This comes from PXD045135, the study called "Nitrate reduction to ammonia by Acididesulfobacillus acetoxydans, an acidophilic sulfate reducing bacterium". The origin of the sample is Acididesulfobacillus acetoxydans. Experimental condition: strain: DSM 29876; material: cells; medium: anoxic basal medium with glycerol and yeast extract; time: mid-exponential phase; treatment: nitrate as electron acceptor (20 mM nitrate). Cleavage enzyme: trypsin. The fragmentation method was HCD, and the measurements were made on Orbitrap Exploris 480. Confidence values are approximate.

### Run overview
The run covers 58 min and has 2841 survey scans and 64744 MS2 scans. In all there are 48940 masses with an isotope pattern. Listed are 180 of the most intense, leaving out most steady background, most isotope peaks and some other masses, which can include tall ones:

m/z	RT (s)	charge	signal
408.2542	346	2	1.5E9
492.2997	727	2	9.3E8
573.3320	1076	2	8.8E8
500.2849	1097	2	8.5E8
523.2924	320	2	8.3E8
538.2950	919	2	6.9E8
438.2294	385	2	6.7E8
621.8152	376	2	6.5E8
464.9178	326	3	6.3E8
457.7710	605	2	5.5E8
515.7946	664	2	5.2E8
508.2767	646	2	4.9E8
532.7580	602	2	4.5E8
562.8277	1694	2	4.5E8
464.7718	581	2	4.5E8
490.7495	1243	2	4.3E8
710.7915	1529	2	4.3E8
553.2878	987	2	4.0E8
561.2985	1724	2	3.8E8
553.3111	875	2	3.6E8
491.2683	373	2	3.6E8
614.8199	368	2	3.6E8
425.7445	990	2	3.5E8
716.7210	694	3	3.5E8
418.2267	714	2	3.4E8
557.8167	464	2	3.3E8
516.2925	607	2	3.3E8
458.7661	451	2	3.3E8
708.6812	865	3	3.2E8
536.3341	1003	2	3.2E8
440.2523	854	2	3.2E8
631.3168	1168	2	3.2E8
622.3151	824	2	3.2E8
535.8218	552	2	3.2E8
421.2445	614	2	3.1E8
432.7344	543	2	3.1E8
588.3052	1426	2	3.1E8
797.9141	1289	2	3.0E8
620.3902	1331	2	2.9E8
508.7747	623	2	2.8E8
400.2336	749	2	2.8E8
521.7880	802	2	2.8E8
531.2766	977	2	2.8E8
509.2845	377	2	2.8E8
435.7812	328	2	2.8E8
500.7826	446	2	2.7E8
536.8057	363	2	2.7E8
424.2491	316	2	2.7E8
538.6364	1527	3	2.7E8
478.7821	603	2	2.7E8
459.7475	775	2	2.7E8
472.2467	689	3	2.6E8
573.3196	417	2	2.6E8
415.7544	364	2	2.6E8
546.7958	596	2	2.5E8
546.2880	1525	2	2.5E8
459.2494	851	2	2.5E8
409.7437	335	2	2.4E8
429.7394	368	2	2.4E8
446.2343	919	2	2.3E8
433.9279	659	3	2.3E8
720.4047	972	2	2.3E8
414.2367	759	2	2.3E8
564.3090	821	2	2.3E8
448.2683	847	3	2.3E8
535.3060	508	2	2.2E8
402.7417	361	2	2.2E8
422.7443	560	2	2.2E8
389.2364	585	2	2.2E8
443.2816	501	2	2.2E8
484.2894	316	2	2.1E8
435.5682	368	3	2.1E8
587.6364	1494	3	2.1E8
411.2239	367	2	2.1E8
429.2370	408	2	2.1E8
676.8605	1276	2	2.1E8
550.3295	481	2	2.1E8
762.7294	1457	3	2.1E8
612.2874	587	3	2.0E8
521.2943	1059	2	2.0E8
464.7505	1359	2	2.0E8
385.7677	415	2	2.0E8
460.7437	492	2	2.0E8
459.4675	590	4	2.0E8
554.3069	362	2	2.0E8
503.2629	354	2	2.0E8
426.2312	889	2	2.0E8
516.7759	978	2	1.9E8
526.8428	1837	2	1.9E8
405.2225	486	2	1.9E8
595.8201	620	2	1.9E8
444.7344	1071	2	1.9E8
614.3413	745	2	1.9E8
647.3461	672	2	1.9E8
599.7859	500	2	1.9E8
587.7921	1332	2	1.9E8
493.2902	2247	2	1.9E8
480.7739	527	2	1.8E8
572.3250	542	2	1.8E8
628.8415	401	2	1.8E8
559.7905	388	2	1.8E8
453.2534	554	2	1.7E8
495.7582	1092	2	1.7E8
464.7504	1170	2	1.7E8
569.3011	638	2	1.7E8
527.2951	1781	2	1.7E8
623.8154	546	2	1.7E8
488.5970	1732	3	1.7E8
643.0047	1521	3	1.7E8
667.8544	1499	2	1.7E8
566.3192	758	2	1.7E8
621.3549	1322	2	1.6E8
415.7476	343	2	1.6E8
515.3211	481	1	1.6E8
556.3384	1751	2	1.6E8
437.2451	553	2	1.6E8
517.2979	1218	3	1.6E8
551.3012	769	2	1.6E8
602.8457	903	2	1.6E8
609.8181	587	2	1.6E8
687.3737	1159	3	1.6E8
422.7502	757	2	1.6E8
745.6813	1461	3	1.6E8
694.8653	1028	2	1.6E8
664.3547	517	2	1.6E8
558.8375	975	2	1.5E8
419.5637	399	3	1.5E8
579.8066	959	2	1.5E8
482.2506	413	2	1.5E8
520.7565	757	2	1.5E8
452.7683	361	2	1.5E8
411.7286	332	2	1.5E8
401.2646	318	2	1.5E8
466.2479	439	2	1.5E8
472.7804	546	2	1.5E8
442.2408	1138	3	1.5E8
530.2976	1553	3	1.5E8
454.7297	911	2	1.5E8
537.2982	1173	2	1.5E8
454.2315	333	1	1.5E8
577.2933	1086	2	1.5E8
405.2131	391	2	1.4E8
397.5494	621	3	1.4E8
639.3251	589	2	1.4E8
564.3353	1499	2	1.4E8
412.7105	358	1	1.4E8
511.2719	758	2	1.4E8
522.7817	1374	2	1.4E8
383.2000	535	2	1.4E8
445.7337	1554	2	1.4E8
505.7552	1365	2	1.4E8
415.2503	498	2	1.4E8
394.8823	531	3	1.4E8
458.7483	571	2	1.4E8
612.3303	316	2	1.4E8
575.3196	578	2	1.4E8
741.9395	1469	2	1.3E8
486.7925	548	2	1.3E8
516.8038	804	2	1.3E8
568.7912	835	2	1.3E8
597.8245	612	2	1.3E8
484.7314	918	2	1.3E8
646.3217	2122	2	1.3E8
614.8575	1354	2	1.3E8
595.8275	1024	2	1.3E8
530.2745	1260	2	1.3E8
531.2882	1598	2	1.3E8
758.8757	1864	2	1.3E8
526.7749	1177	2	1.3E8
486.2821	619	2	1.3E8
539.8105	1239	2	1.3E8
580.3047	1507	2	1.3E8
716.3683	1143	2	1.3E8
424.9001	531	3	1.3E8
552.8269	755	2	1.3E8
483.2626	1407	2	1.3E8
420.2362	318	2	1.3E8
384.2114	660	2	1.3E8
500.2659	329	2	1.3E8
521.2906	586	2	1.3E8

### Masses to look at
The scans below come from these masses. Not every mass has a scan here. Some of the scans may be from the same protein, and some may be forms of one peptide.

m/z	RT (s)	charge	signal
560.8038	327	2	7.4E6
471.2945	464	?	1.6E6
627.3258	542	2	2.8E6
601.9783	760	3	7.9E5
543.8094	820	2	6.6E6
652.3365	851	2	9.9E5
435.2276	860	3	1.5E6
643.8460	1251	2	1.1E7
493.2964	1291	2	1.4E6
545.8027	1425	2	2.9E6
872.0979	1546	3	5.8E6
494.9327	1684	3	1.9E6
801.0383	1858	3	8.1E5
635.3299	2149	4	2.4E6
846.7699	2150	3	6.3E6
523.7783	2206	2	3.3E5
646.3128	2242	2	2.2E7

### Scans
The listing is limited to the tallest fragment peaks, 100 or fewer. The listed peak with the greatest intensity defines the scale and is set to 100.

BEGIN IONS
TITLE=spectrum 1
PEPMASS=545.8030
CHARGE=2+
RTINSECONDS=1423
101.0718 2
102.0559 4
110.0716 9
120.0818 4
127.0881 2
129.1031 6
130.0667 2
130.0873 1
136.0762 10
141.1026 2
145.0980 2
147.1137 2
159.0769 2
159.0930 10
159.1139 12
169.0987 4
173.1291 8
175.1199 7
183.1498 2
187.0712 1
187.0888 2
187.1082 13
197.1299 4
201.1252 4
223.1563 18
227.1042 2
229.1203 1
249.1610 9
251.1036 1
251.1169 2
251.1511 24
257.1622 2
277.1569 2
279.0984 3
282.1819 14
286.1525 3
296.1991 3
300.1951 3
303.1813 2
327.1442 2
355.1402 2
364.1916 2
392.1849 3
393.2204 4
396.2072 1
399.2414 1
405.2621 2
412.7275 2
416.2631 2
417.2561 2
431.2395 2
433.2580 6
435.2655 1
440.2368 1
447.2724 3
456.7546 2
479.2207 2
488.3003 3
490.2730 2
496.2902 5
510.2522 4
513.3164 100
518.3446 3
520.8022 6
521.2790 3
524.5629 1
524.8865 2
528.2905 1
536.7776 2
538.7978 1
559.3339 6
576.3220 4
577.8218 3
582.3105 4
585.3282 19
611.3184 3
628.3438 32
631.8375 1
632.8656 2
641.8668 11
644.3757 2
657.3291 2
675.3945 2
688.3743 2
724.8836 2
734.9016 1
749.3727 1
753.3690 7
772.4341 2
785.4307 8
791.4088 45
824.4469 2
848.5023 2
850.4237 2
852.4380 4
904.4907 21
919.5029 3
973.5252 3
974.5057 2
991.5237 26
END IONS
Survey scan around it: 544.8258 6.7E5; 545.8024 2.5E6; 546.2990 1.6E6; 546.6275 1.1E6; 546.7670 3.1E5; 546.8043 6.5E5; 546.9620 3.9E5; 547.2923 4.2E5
What it could be:
1. VSLYDPIQR (confidence 0.99)
Identified fragments: [(101.0718, "immonium Q"), (136.0762, "immonium Y"), (159.1139, "a2+"), (169.0987, "b2-H2O+"), (173.1291, "internal-SL-CO"), (175.1199, "y1+"), (187.1082, "b2+"), (201.1252, "internal-SL"), (249.1610, "internal-LY-CO"), (251.1036, "internal-YD-CO"), (257.1622, "y4++"), (277.1569, "internal-LY"), (279.0984, "internal-YD"), (282.1819, "b3-H2O+"), (286.1525, "y2-NH3+"), (300.1951, "b3+"), (303.1813, "y2+"), (392.1849, "internal-LYD"), (396.2072, "y6++"), (416.2631, "y3+"), (496.2902, "y4-NH3+"), (513.3164, "y4+"), (611.3184, "y5-NH3+"), (628.3438, "y5+"), (657.3291, "b6-H2O+"), (791.4088, "y6+"), (904.4907, "y7+"), (974.5057, "y8-NH3+"), (991.5237, "y8+")]

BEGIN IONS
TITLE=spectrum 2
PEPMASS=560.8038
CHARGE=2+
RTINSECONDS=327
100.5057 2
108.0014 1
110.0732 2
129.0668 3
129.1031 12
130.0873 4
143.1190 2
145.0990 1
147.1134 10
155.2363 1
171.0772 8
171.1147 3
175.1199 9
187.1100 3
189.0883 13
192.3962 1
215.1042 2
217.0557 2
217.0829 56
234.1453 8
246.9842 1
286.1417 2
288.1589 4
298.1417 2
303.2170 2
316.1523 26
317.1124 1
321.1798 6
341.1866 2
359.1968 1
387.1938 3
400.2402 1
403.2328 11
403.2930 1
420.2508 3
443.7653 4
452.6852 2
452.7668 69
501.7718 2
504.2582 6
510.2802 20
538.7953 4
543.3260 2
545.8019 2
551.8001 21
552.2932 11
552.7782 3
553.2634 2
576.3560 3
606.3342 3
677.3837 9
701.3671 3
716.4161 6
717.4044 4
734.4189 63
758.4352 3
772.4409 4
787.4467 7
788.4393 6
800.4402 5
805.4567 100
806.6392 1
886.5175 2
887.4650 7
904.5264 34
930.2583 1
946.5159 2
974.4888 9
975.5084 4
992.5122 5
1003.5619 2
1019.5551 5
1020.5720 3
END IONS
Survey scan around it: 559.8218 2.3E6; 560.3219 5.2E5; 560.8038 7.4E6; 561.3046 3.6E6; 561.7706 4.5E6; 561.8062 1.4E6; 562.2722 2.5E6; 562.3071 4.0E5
What it could be:
1. TDVAGTRVSSK (confidence 0.99)
Identified fragments: [(129.0668, "internal-AG"), (129.1031, "y1-H2O+"), (130.0873, "y1-NH3+"), (143.1190, "internal-VA-CO"), (147.1134, "y1+"), (171.1147, "internal-VA"), (187.1100, "internal-VS"), (189.0883, "a2+"), (215.1042, "internal-DV"), (217.0829, "b2+"), (234.1453, "y2+"), (286.1417, "internal-DVA"), (288.1589, "a3+"), (298.1417, "b3-H2O+"), (316.1523, "b3+"), (321.1798, "y3+"), (359.1968, "y7-NH3++"), (387.1938, "b4+"), (403.2328, "y8++"), (420.2508, "y4+"), (443.7653, "y9-H2O++"), (452.7668, "y9++"), (501.7718, "y10-NH3++"), (510.2802, "y10++"), (551.8001, "parent-H2O++"), (552.2932, "parent-NH3++"), (576.3560, "y5+"), (701.3671, "b7+"), (716.4161, "y7-H2O+"), (734.4189, "y7+"), (772.4409, "a8+"), (787.4467, "y8-H2O+"), (788.4393, "y8-NH3+"), (800.4402, "b8+"), (805.4567, "y8+"), (886.5175, "y9-H2O+"), (887.4650, "b9+"), (904.5264, "y9+"), (974.4888, "b10+"), (1019.5551, "y10+")]

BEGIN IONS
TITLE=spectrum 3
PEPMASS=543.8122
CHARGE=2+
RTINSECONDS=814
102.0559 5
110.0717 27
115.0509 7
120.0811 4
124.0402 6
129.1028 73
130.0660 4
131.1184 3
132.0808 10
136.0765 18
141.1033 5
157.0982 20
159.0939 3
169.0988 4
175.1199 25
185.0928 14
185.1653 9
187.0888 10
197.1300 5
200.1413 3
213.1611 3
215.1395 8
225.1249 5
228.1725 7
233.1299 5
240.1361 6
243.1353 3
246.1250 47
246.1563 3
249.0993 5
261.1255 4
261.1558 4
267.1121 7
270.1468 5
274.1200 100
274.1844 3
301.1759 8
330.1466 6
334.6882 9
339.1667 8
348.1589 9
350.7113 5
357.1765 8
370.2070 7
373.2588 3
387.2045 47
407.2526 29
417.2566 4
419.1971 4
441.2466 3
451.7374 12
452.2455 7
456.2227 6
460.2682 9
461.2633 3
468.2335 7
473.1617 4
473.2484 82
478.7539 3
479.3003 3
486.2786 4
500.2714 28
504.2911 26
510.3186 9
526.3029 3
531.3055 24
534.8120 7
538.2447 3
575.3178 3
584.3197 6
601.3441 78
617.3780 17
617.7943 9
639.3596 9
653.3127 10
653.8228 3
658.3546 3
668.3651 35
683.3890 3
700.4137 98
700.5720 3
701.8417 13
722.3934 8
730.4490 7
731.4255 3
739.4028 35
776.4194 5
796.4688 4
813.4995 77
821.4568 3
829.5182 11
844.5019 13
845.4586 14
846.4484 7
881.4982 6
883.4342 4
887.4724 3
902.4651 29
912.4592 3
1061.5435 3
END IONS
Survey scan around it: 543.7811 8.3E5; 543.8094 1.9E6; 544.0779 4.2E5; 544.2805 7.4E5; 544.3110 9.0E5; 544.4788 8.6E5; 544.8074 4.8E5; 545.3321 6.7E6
What it could be:
1. SWLVKPNSR (confidence 0.99)
Identified fragments: [(159.0939, "immonium W"), (175.1199, "y1+"), (185.1653, "internal-LV-CO"), (213.1611, "internal-LV"), (228.1725, "internal-VK"), (246.1250, "a2+"), (274.1200, "b2+"), (301.1759, "y5++"), (350.7113, "y6++"), (387.2045, "b3+"), (407.2526, "y7++"), (456.2227, "y4-NH3+"), (473.2484, "y4+"), (486.2786, "b4+"), (584.3197, "y5-NH3+"), (601.3441, "y5+"), (683.3890, "y6-NH3+"), (700.4137, "y6+"), (796.4688, "y7-NH3+"), (813.4995, "y7+")]
Likely interfering peptide: SPYAHAWVR/2 at m/z 543.78, with b2+ 185.0928, b3+ 348.1589, b4+ 419.1971, y3+ 460.2682, y4+ 531.3055, y5+ 668.3651, y6+ 739.4028, y7+ 902.4651

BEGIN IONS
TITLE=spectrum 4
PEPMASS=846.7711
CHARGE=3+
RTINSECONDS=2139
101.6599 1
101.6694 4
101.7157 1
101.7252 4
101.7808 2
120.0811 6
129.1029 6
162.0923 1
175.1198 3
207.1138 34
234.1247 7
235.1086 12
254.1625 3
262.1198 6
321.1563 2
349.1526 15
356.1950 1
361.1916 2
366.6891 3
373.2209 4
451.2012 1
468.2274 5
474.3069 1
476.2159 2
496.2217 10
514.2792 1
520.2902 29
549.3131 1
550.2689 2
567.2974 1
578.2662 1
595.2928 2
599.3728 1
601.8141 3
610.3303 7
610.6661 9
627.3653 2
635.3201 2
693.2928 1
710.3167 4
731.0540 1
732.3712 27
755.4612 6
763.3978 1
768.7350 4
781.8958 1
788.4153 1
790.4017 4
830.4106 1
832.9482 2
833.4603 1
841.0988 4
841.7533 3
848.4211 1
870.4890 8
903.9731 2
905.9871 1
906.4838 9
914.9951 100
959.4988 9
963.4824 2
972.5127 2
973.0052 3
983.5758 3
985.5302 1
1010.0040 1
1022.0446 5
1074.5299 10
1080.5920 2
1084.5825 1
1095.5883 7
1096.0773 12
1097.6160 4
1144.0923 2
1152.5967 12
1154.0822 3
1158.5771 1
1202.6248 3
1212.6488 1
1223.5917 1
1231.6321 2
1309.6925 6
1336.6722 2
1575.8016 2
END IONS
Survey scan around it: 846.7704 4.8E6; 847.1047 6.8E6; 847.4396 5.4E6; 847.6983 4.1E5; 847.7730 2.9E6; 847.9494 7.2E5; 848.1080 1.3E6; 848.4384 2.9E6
What it could be:
1. SFNFVDPRPYIKDINPDFPTR (confidence 0.99)
Identified fragments: [(120.0811, "immonium F"), (175.1198, "y1+"), (207.1138, "a2+"), (234.1247, "internal-FN-CO"), (235.1086, "b2+"), (254.1625, "internal-PR"), (262.1198, "internal-FN"), (321.1563, "a3+"), (349.1526, "b3+"), (356.1950, "y3-NH3+"), (361.1916, "internal-NFV"), (366.6891, "y6++"), (373.2209, "y3+"), (468.2274, "a4+"), (476.2159, "internal-NFVD"), (496.2217, "b4+"), (514.2792, "internal-PRPY"), (520.2902, "y4+"), (567.2974, "a5+"), (578.2662, "b5-NH3+"), (595.2928, "b5+"), (601.8141, "y10++"), (627.3653, "internal-PRPYI"), (635.3201, "y5+"), (693.2928, "b6-NH3+"), (710.3167, "b6+"), (732.3712, "y6+"), (755.4612, "internal-PRPYIK"), (768.7350, "y19+++"), (781.8958, "b13-NH3++"), (788.4153, "y13++"), (790.4017, "b13++"), (841.0988, "parent-NH3+++"), (903.9731, "b15++"), (905.9871, "y15-H2O++"), (906.4838, "y15-NH3++"), (914.9951, "y15++"), (959.4988, "y8+"), (963.4824, "b8+"), (972.5127, "y16++"), (1010.0040, "b17++"), (1022.0446, "y17++"), (1074.5299, "y9+"), (1144.0923, "y19-NH3++"), (1152.5967, "y19++"), (1202.6248, "y10+"), (1223.5917, "b10+"), (1336.6722, "b11+")]

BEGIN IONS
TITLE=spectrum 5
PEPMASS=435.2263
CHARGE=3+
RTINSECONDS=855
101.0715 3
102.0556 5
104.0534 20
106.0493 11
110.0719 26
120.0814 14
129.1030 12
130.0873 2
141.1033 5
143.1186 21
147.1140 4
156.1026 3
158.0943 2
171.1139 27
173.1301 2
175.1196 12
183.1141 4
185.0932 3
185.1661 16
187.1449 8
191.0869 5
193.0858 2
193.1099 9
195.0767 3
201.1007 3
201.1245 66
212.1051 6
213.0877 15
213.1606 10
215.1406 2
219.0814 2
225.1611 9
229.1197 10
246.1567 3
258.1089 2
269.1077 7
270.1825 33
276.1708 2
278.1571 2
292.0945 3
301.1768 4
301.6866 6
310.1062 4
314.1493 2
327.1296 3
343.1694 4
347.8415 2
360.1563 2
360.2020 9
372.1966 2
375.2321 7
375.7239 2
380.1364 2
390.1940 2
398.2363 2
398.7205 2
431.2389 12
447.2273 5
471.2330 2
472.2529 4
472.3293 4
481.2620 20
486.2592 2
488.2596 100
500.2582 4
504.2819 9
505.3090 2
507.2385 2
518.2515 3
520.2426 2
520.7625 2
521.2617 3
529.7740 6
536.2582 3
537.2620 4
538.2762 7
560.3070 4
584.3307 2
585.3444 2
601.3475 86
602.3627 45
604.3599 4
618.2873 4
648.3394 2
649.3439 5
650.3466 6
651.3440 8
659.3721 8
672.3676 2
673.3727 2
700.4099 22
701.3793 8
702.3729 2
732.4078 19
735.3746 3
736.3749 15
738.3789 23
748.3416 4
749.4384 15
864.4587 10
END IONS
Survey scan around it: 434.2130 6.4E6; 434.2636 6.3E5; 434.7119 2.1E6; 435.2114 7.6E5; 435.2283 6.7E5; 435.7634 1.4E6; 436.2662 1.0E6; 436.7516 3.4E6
What it could be:
1. DINPDFPTRTK (confidence 0.99)
Identified fragments: [(120.0814, "immonium F"), (129.1030, "y1-H2O+"), (130.0873, "y1-NH3+"), (147.1140, "y1+"), (201.1245, "a2+"), (229.1197, "b2+"), (301.6866, "y5++"), (327.1296, "internal-NPD"), (343.1694, "b3+"), (360.1563, "internal-PDF"), (472.2529, "y8-H2O++"), (481.2620, "y8++"), (505.3090, "y4+"), (520.2426, "b9-NH3++"), (529.7740, "y9-NH3++"), (538.2762, "y9++"), (585.3444, "y5-NH3+"), (602.3627, "y5+"), (732.4078, "y6-NH3+"), (749.4384, "y6+"), (864.4587, "y7+")]
Likely interfering peptide: GLVLGAGGAR/2 at m/z 435.76, with b2+ 171.1139, y1+ 175.1196, y2+ 246.1567, b3+ 270.1825, y4+ 360.2020, y5+ 431.2389, y6+ 488.2596, y7+ 601.3475, y8+ 700.4099

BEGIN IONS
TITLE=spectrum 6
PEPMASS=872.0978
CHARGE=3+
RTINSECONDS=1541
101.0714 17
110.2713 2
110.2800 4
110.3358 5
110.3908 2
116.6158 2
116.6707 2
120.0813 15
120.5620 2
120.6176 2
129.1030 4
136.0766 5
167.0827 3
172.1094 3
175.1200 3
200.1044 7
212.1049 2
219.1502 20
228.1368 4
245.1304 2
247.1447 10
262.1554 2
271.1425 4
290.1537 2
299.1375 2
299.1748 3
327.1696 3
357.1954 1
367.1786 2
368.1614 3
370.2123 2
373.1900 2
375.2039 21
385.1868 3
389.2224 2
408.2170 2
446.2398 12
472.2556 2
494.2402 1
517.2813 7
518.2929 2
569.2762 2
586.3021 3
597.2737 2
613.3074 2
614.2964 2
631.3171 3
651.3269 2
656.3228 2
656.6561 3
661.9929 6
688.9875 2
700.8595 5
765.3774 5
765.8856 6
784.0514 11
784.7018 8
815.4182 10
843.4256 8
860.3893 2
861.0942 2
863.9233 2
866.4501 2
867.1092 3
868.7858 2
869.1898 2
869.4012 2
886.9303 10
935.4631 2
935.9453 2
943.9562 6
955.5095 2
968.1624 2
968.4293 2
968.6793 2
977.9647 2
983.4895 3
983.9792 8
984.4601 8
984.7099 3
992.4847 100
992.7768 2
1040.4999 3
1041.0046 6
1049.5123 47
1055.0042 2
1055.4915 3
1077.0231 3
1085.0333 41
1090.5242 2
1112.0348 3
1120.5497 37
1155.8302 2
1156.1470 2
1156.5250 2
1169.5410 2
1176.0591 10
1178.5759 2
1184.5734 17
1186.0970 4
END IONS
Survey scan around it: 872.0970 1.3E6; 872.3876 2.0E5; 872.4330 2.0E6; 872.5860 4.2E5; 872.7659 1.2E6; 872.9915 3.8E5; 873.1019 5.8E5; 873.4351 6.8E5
What it could be:
1. FVQAANPNSGVEVSNLGDRFYSSR (confidence 0.99)
Identified fragments: [(101.0714, "immonium Q"), (120.0813, "immonium F"), (136.0766, "immonium Y"), (172.1094, "internal-QA-CO"), (175.1200, "y1+"), (200.1044, "internal-QA"), (212.1049, "internal-NP"), (219.1502, "a2+"), (228.1368, "internal-VQ"), (245.1304, "y2-NH3+"), (247.1447, "b2+"), (262.1554, "y2+"), (271.1425, "internal-QAA"), (299.1375, "internal-PNS"), (299.1748, "internal-VQA"), (357.1954, "b3-H2O+"), (370.2123, "internal-VQAA"), (375.2039, "b3+"), (385.1868, "internal-QAAN"), (408.2170, "y6++"), (446.2398, "b4+"), (494.2402, "y8++"), (517.2813, "b5+"), (613.3074, "b6-H2O+"), (614.2964, "b6-NH3+"), (631.3171, "b6+"), (651.3269, "y11++"), (700.8595, "y12++"), (765.3774, "y13++"), (765.8856, "y13++ iso1"), (815.4182, "y6+"), (843.4256, "y15++"), (886.9303, "y16++"), (935.4631, "y17-NH3++"), (943.9562, "y17++"), (983.4895, "y18-H2O++"), (983.9792, "y18-NH3++"), (992.4847, "y18++"), (1040.4999, "y19-H2O++"), (1041.0046, "y19-NH3++"), (1049.5123, "y19++"), (1085.0333, "y20++"), (1112.0348, "y21-NH3++"), (1120.5497, "y21++"), (1176.0591, "y22-NH3++"), (1184.5734, "y22++")]

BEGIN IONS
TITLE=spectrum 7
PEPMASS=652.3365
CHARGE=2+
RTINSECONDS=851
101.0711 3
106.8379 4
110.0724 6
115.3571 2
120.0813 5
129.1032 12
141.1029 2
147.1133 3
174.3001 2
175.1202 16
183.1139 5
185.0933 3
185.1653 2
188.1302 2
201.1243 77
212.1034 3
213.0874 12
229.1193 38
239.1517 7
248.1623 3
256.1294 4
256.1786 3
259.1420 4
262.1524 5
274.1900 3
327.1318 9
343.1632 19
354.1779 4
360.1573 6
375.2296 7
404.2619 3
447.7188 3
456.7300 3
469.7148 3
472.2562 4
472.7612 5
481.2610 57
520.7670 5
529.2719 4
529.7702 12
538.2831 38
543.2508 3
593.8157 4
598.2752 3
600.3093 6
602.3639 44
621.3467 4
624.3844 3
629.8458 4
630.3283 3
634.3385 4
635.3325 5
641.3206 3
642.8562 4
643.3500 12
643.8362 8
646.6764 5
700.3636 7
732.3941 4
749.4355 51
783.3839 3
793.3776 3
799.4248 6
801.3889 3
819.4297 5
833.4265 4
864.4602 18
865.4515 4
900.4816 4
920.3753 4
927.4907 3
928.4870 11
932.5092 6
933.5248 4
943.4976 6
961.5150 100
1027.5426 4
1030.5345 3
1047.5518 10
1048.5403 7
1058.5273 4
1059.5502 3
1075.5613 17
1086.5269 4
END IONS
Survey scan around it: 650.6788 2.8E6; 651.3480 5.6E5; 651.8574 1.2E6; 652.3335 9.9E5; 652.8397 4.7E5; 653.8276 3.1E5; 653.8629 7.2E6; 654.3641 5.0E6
The same neutral mass as scan 5, at another charge and at about the same time. The peaks in common include that scan's b2+, b3+, y1+, y5+, y6+, y7+, y8++ and y9++.
What it could be:
1. DINPDFPTRTK (confidence 0.99)
Identified fragments: [(120.0813, "immonium F"), (129.1032, "y1-H2O+"), (147.1133, "y1+"), (185.0933, "internal-PD-CO"), (201.1243, "a2+"), (212.1034, "internal-NP"), (213.0874, "internal-PD"), (229.1193, "b2+"), (248.1623, "y2+"), (327.1318, "internal-NPD"), (343.1632, "b3+"), (360.1573, "internal-PDF"), (404.2619, "y3+"), (472.2562, "y8-H2O++"), (481.2610, "y8++"), (529.2719, "y9-H2O++"), (529.7702, "y9-NH3++"), (538.2831, "y9++"), (602.3639, "y5+"), (749.4355, "y6+"), (864.4602, "y7+"), (943.4976, "y8-H2O+"), (961.5150, "y8+"), (1058.5273, "y9-NH3+"), (1075.5613, "y9+")]
Likely interfering peptide: VRDLSEVEVTR/2 at m/z 651.86, with y1+ 175.1202, b2+ 256.1786, b6+ 700.3636, y6+ 732.3941, y7+ 819.4297, y8+ 932.5092, b9+ 1027.5426

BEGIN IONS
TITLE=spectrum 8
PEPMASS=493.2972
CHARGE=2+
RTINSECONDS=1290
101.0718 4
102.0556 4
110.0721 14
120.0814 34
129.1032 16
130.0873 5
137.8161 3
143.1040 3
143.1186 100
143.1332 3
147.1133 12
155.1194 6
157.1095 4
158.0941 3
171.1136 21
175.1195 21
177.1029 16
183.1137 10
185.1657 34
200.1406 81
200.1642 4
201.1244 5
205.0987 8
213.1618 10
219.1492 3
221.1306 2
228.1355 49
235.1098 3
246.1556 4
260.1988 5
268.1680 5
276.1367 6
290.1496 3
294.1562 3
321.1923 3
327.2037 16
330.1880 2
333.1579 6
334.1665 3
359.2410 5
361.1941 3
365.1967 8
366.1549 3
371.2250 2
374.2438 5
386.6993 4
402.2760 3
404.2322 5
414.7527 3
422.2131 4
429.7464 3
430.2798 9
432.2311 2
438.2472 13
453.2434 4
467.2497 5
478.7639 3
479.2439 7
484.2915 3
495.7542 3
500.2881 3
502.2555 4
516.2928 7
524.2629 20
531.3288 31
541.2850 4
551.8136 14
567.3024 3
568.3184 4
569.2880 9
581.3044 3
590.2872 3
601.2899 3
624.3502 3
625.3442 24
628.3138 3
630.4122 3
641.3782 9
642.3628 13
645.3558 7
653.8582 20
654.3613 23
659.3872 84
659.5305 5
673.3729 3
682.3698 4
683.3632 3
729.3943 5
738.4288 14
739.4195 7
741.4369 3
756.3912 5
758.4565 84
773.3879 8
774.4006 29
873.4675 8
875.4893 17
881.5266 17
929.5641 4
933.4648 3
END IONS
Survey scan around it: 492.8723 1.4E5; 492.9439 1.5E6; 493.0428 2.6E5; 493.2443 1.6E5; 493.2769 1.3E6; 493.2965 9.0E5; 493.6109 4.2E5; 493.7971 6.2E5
What it could be:
1. NLVQTALAR (confidence 0.99)
Identified fragments: [(101.0718, "immonium Q"), (157.1095, "y1-H2O+"), (158.0941, "y1-NH3+"), (175.1195, "y1+"), (200.1406, "a2+"), (228.1355, "b2+"), (246.1556, "y2+"), (321.1923, "y6-H2O++"), (327.2037, "b3+"), (359.2410, "y3+"), (430.2798, "y4+"), (484.2915, "parent-H2O++"), (531.3288, "y5+"), (641.3782, "y6-H2O+"), (642.3628, "y6-NH3+"), (659.3872, "y6+"), (741.4369, "y7-NH3+"), (758.4565, "y7+")]
Likely interfering peptide: GLGFAGVHIGGHNIK/3 at m/z 492.94, with y1+ 147.1133, b2+ 171.1136, y2+ 260.1988, y3+ 374.2438, y6+ 625.3442, y7+ 738.4288, y8+ 875.4893

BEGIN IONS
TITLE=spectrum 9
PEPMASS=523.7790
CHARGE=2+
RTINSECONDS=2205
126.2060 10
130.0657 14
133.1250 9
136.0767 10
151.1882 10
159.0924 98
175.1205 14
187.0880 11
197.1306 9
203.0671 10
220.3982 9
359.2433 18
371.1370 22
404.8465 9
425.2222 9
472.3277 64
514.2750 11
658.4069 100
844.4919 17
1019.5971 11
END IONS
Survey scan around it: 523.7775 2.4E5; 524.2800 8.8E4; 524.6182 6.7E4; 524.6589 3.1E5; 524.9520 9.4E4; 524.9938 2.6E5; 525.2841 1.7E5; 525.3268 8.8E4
What it could be:
1. DSWWLIAR (confidence 0.99)
Identified fragments: [(159.0924, "immonium W"), (175.1205, "y1+"), (203.0671, "b2+"), (359.2433, "y3+"), (371.1370, "b3-H2O+"), (472.3277, "y4+"), (658.4069, "y5+"), (844.4919, "y6+")]

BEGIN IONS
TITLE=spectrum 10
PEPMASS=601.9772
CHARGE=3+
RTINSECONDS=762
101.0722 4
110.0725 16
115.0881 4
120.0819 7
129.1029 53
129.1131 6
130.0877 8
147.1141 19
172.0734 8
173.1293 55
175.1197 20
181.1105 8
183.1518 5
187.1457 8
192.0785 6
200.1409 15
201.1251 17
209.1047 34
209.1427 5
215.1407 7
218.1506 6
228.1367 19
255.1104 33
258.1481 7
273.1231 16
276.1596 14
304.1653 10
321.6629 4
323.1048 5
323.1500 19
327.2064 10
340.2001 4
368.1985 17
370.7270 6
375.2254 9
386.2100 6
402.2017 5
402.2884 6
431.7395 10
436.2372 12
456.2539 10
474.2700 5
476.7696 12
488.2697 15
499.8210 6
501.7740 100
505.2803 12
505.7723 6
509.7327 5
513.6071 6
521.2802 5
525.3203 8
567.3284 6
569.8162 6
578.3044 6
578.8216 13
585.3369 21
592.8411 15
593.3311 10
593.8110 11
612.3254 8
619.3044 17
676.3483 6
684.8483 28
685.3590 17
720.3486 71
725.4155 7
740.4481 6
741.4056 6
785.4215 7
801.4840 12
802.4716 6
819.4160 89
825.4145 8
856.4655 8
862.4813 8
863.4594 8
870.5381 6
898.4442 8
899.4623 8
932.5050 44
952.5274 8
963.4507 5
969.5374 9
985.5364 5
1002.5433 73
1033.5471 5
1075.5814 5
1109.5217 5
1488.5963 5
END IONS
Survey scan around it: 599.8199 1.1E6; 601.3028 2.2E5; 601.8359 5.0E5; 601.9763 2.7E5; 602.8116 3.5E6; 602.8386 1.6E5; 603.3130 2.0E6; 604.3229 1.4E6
What it could be:
1. AHNIPDFGPDSKHQIK (confidence 0.99)
Identified fragments: [(101.0722, "immonium Q"), (110.0725, "immonium H"), (120.0819, "immonium F"), (129.1029, "y1-H2O+"), (130.0877, "y1-NH3+"), (147.1141, "y1+"), (181.1105, "a2+"), (209.1047, "b2+"), (323.1500, "b3+"), (327.2064, "y5++"), (370.7270, "y6++"), (436.2372, "b4+"), (476.7696, "y8++"), (505.2803, "y9++"), (525.3203, "y4+"), (569.8162, "y10-H2O++"), (578.3044, "y15+++"), (578.8216, "y10++"), (676.3483, "y12-NH3++"), (684.8483, "y12++"), (740.4481, "y6+"), (741.4056, "y13++"), (952.5274, "y8+")]
Likely interfering peptide: NGTIVTMNAQR/2 at m/z 602.81, with b2+ 172.0734, y1+ 175.1197, b3+ 273.1231, b4+ 386.2100, y5+ 619.3044, y6+ 720.3486, y7+ 819.4160, y8+ 932.5050

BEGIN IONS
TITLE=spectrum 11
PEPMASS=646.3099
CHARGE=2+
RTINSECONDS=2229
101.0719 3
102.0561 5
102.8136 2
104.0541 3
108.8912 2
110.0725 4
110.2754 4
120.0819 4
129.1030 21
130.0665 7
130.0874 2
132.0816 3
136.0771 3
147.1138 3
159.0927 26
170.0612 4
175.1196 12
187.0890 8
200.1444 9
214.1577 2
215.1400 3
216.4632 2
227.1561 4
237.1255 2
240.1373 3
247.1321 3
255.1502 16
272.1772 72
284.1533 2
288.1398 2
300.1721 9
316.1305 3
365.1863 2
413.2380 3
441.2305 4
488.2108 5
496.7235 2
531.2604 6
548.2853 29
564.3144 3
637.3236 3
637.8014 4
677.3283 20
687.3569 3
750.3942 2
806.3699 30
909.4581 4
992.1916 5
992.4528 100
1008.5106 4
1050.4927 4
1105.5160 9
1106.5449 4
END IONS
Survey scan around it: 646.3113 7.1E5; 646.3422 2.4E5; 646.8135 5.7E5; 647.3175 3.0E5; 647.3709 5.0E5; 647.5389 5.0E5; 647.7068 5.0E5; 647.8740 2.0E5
What it could be:
1. WIWEEPFER (confidence 0.99)
Identified fragments: [(102.0561, "immonium E"), (120.0819, "immonium F"), (159.0927, "immonium W"), (175.1196, "y1+"), (272.1772, "a2+"), (300.1721, "b2+"), (316.1305, "internal-WE"), (488.2108, "y7-NH3++"), (531.2604, "y4-NH3+"), (548.2853, "y4+"), (637.8014, "parent-NH3++"), (677.3283, "y5+"), (806.3699, "y6+"), (992.4528, "y7+")]

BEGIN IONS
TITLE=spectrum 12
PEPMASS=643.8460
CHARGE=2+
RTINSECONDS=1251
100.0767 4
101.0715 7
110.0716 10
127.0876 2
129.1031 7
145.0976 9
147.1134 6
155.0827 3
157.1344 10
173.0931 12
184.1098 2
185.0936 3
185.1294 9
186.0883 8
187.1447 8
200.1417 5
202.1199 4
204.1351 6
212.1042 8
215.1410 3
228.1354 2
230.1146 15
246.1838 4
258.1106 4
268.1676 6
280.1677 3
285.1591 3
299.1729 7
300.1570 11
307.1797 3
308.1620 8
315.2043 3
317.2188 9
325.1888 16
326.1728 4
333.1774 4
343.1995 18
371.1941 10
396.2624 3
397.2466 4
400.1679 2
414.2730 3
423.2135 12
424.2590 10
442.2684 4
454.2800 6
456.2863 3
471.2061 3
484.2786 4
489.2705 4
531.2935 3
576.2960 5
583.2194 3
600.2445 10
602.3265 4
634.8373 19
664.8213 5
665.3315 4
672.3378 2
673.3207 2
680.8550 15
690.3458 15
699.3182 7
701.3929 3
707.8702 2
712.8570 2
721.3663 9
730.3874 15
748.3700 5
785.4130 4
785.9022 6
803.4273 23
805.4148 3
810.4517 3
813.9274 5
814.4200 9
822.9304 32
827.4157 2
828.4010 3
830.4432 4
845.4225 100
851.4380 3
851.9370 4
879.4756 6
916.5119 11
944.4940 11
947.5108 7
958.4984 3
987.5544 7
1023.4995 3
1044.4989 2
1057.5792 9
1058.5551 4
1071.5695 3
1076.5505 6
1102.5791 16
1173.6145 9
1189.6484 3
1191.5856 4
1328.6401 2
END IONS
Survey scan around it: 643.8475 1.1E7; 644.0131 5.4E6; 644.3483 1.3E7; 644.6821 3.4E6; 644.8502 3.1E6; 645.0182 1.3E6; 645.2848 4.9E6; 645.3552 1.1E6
What it could be:
1. QTLVPGMNAEVK (confidence 0.98)
Identified fragments: [(101.0715, "a1+"), (129.1031, "y1-H2O+"), (147.1134, "y1+"), (202.1199, "a2+"), (212.1042, "b2-H2O+"), (230.1146, "b2+"), (246.1838, "y2+"), (315.2043, "a3+"), (325.1888, "b3-H2O+"), (326.1728, "b3-NH3+"), (343.1995, "b3+"), (400.1679, "internal-PGMN"), (414.2730, "a4+"), (423.2135, "y8++"), (424.2590, "b4-H2O+"), (442.2684, "b4+"), (471.2061, "internal-PGMNA"), (600.2445, "internal-PGMNAE"), (634.8373, "parent-H2O++"), (748.3700, "y7+"), (827.4157, "y8-H2O+"), (828.4010, "y8-NH3+"), (845.4225, "y8+"), (944.4940, "y9+"), (1023.4995, "b10-H2O+"), (1057.5792, "y10+")]
Likely interfering peptide: IADALLNSGVADK/2 at m/z 643.85, with b2+ 185.1294, b3+ 300.1570, y3+ 333.1774, b4+ 371.1941, b5+ 484.2786, y5+ 489.2705, y7+ 690.3458, y8+ 803.4273, y9+ 916.5119, y10+ 987.5544, y11+ 1102.5791, y12+ 1173.6145

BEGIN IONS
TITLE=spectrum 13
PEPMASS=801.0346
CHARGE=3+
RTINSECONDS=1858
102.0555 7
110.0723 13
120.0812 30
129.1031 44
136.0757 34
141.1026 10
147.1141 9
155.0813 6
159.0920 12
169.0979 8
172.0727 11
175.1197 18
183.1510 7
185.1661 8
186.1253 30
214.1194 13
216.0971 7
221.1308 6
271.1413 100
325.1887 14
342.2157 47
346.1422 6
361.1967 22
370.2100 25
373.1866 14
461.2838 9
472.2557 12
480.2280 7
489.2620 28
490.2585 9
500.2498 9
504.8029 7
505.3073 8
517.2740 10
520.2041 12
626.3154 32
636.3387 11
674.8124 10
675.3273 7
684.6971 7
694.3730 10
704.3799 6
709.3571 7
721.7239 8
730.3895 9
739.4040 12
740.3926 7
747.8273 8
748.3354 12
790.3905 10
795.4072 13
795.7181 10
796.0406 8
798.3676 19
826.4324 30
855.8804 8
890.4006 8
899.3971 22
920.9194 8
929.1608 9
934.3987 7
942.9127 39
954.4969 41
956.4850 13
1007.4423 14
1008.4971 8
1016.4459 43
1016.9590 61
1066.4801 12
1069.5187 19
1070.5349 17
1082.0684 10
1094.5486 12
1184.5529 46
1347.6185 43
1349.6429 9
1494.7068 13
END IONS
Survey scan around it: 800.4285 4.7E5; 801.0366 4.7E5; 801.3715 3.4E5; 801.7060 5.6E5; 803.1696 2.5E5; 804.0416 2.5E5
What it could be:
1. VGNVFSSDTFYDDGASLHQWR (confidence 0.99)
Identified fragments: [(110.0723, "immonium H"), (120.0812, "immonium F"), (129.1031, "a2+"), (136.0757, "immonium Y"), (159.0920, "immonium W"), (172.0727, "internal-GN"), (175.1197, "y1+"), (186.1253, "internal-NV-CO"), (214.1194, "internal-NV"), (216.0971, "internal-GAS"), (271.1413, "b3+"), (342.2157, "a4+"), (361.1967, "y2+"), (370.2100, "b4+"), (489.2620, "y3+"), (500.2498, "b5-NH3+"), (517.2740, "b5+"), (626.3154, "y4+"), (739.4040, "y5+"), (798.3676, "y13++"), (826.4324, "y6+"), (855.8804, "y14++"), (890.4006, "b9-NH3+"), (899.3971, "y15++"), (934.3987, "y16-NH3++"), (942.9127, "y16++"), (954.4969, "y8+"), (1007.4423, "y17-H2O++"), (1016.4459, "y17++"), (1069.5187, "y9+"), (1184.5529, "y10+"), (1347.6185, "y11+")]

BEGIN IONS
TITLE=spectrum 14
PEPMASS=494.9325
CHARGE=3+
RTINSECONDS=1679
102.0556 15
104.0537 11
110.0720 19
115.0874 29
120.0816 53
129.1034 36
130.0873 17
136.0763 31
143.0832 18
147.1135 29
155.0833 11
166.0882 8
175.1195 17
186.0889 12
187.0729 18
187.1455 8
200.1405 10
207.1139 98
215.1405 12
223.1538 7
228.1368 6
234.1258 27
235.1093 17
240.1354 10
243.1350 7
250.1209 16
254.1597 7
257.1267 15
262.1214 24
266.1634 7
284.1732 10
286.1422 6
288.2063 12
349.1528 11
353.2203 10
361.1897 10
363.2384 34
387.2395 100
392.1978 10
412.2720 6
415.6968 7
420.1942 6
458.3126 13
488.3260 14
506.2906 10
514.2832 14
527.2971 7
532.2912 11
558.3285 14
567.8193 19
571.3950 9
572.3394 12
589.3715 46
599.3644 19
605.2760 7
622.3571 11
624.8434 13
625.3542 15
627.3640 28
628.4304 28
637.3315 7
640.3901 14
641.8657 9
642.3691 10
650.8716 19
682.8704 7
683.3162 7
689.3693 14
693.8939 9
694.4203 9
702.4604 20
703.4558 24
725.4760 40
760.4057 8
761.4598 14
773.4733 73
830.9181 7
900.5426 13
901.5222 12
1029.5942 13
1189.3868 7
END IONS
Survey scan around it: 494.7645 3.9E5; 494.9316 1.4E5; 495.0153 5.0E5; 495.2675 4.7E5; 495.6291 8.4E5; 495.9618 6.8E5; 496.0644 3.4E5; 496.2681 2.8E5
Against scan 4, this peptide measures about 1055.52 Da lighter. Shared peaks include scan 4's b2+ and b3+. Moved by the same mass, divided by the ion's charge: that scan's y10+ to 147.1135 (y1+ here), y15++ to 387.2395 (y6++ here), y19++ to 624.8434 (y10++ here).
What it could be:
1. SFNFVDPRPYIK (confidence 0.90)
Identified fragments: [(120.0816, "immonium F"), (129.1034, "y1-H2O+"), (130.0873, "y1-NH3+"), (136.0763, "immonium Y"), (147.1135, "y1+"), (207.1139, "a2+"), (235.1093, "b2+"), (349.1528, "b3+"), (361.1897, "internal-NFV"), (387.2395, "y6++"), (514.2832, "internal-PRPY"), (567.8193, "y9++"), (624.8434, "y10++"), (627.3640, "internal-PRPYI"), (689.3693, "y11-H2O++"), (773.4733, "y6+")]
Likely interfering peptide: KNTLTMAPGLGLLR/3 at m/z 495.63, with y1+ 175.1195, y2+ 288.2063, y4+ 458.3126, b5+ 558.3285, y5+ 571.3950, y7+ 725.4760, b7+ 760.4057

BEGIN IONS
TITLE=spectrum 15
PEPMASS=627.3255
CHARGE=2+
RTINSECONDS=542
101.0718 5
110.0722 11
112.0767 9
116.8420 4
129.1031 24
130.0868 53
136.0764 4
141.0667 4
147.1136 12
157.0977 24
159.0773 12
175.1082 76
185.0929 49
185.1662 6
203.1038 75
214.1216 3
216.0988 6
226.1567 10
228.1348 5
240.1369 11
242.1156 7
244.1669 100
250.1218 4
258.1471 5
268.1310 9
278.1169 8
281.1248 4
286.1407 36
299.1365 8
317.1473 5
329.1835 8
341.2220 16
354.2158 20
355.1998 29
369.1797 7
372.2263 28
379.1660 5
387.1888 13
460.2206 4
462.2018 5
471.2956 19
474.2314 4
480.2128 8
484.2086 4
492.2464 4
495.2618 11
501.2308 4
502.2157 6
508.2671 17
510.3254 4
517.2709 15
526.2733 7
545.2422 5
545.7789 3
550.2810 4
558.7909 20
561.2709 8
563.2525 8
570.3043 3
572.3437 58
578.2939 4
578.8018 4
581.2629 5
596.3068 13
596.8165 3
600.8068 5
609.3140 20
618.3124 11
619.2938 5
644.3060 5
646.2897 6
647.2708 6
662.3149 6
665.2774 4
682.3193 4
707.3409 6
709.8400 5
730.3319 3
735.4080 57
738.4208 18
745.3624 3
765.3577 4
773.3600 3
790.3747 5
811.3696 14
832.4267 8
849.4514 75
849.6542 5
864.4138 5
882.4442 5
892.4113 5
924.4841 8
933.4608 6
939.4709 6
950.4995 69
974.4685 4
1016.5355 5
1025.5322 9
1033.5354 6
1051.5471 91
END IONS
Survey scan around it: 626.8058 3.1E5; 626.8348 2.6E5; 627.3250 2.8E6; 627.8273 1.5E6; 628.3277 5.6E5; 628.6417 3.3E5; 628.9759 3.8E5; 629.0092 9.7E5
What it could be:
1. TTTTNYTVQPK (confidence 0.99)
Identified fragments: [(101.0718, "immonium Q"), (129.1031, "y1-H2O+"), (130.0868, "y1-NH3+"), (136.0764, "immonium Y"), (147.1136, "y1+"), (175.1082, "a2+"), (185.0929, "b2-H2O+"), (203.1038, "b2+"), (216.0988, "internal-TN"), (226.1567, "y2-H2O+"), (244.1669, "y2+"), (250.1218, "internal-NY-CO"), (278.1169, "internal-NY"), (286.1407, "b3-H2O+"), (299.1365, "internal-TTN-H2O"), (317.1473, "internal-TTN"), (354.2158, "y3-H2O+"), (355.1998, "y3-NH3+"), (372.2263, "y3+"), (379.1660, "internal-TNY"), (387.1888, "b4-H2O+"), (471.2956, "y4+"), (480.2128, "internal-TTNY"), (492.2464, "internal-YTVQ"), (501.2308, "b5-H2O+"), (502.2157, "b5-NH3+"), (517.2709, "y9-H2O++"), (526.2733, "y9++"), (572.3437, "y5+"), (665.2774, "b6-NH3+"), (735.4080, "y6+"), (832.4267, "y7-NH3+"), (849.4514, "y7+"), (864.4138, "b8-H2O+"), (950.4995, "y8+"), (1033.5354, "y9-H2O+"), (1051.5471, "y9+")]
Likely interfering peptide: AGVTGEPASAAPPK/2 at m/z 626.83, with b3+ 228.1348, b4+ 329.1835, y3+ 341.2220, y8+ 738.4208, y10+ 924.4841, y11+ 1025.5322

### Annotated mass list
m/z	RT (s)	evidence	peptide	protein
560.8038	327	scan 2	TDVAGTRVSSK	Hdr-like menaquinol oxidoreductase iron-sulfur subunit 1 (A0A8S0XAK9)
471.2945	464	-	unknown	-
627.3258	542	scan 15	TTTTNYTVQPK	G5 domain protein (A0A8S0WI00)
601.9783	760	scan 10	AHNIPDFGPDSKHQIK	Hdr-like menaquinol oxidoreductase iron-sulfur subunit 1 (A0A8S0XAK9)
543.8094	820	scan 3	SWLVKPNSR	Biotin-lipoyl like (A0A8S0WKU0)
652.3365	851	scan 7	DINPDFPTRTK	Hdr-like menaquinol oxidoreductase iron-sulfur subunit 1 (A0A8S0XAK9)
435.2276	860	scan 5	DINPDFPTRTK	Hdr-like menaquinol oxidoreductase iron-sulfur subunit 1 (A0A8S0XAK9)
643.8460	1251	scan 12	QTLVPGMNAEVK	Biotin-lipoyl like (A0A8S0WKU0)
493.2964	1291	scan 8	NLVQTALAR	G5 domain protein (A0A8S0WI00)
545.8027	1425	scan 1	VSLYDPIQR	Uroporphyrinogen decarboxylase (A0A8S0WFG3)
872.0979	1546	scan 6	FVQAANPNSGVEVSNLGDRFYSSR	G5 domain protein (A0A8S0WI00)
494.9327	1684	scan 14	SFNFVDPRPYIK	Hdr-like menaquinol oxidoreductase iron-sulfur subunit 1 (A0A8S0XAK9)
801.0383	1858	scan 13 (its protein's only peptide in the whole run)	VGNVFSSDTFYDDGASLHQWR	deoD (rests on one peptide)
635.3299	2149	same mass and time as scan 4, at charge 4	SFNFVDPRPYIKDINPDFPTR	Hdr-like menaquinol oxidoreductase iron-sulfur subunit 1 (A0A8S0XAK9)
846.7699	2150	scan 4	SFNFVDPRPYIKDINPDFPTR	Hdr-like menaquinol oxidoreductase iron-sulfur subunit 1 (A0A8S0XAK9)
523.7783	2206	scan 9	DSWWLIAR	G5 domain protein (A0A8S0WI00)
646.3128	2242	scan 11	WIWEEPFER	Hdr-like menaquinol oxidoreductase iron-sulfur subunit 1 (A0A8S0XAK9)

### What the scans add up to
- Scans 2, 4, 5, 7, 10, 11 and 14: 6 peptides of Hdr-like menaquinol oxidoreductase iron-sulfur subunit 1 (DEACI_0675, A0A8S0XAK9). These scans cover residues 40-50, 82-106 and 177-199 of its 273 residues.
- Scans 3 and 12: 2 peptides of Biotin-lipoyl like (DEACI_0230, A0A8S0WKU0). These scans cover residues 60-68 and 225-236 of its 240 residues.
- Scans 6, 8, 9 and 15: 4 peptides of G5 domain protein (DEACI_3473, A0A8S0WI00). These scans cover residues 174-182, 304-322 and 543-566 of its 574 residues.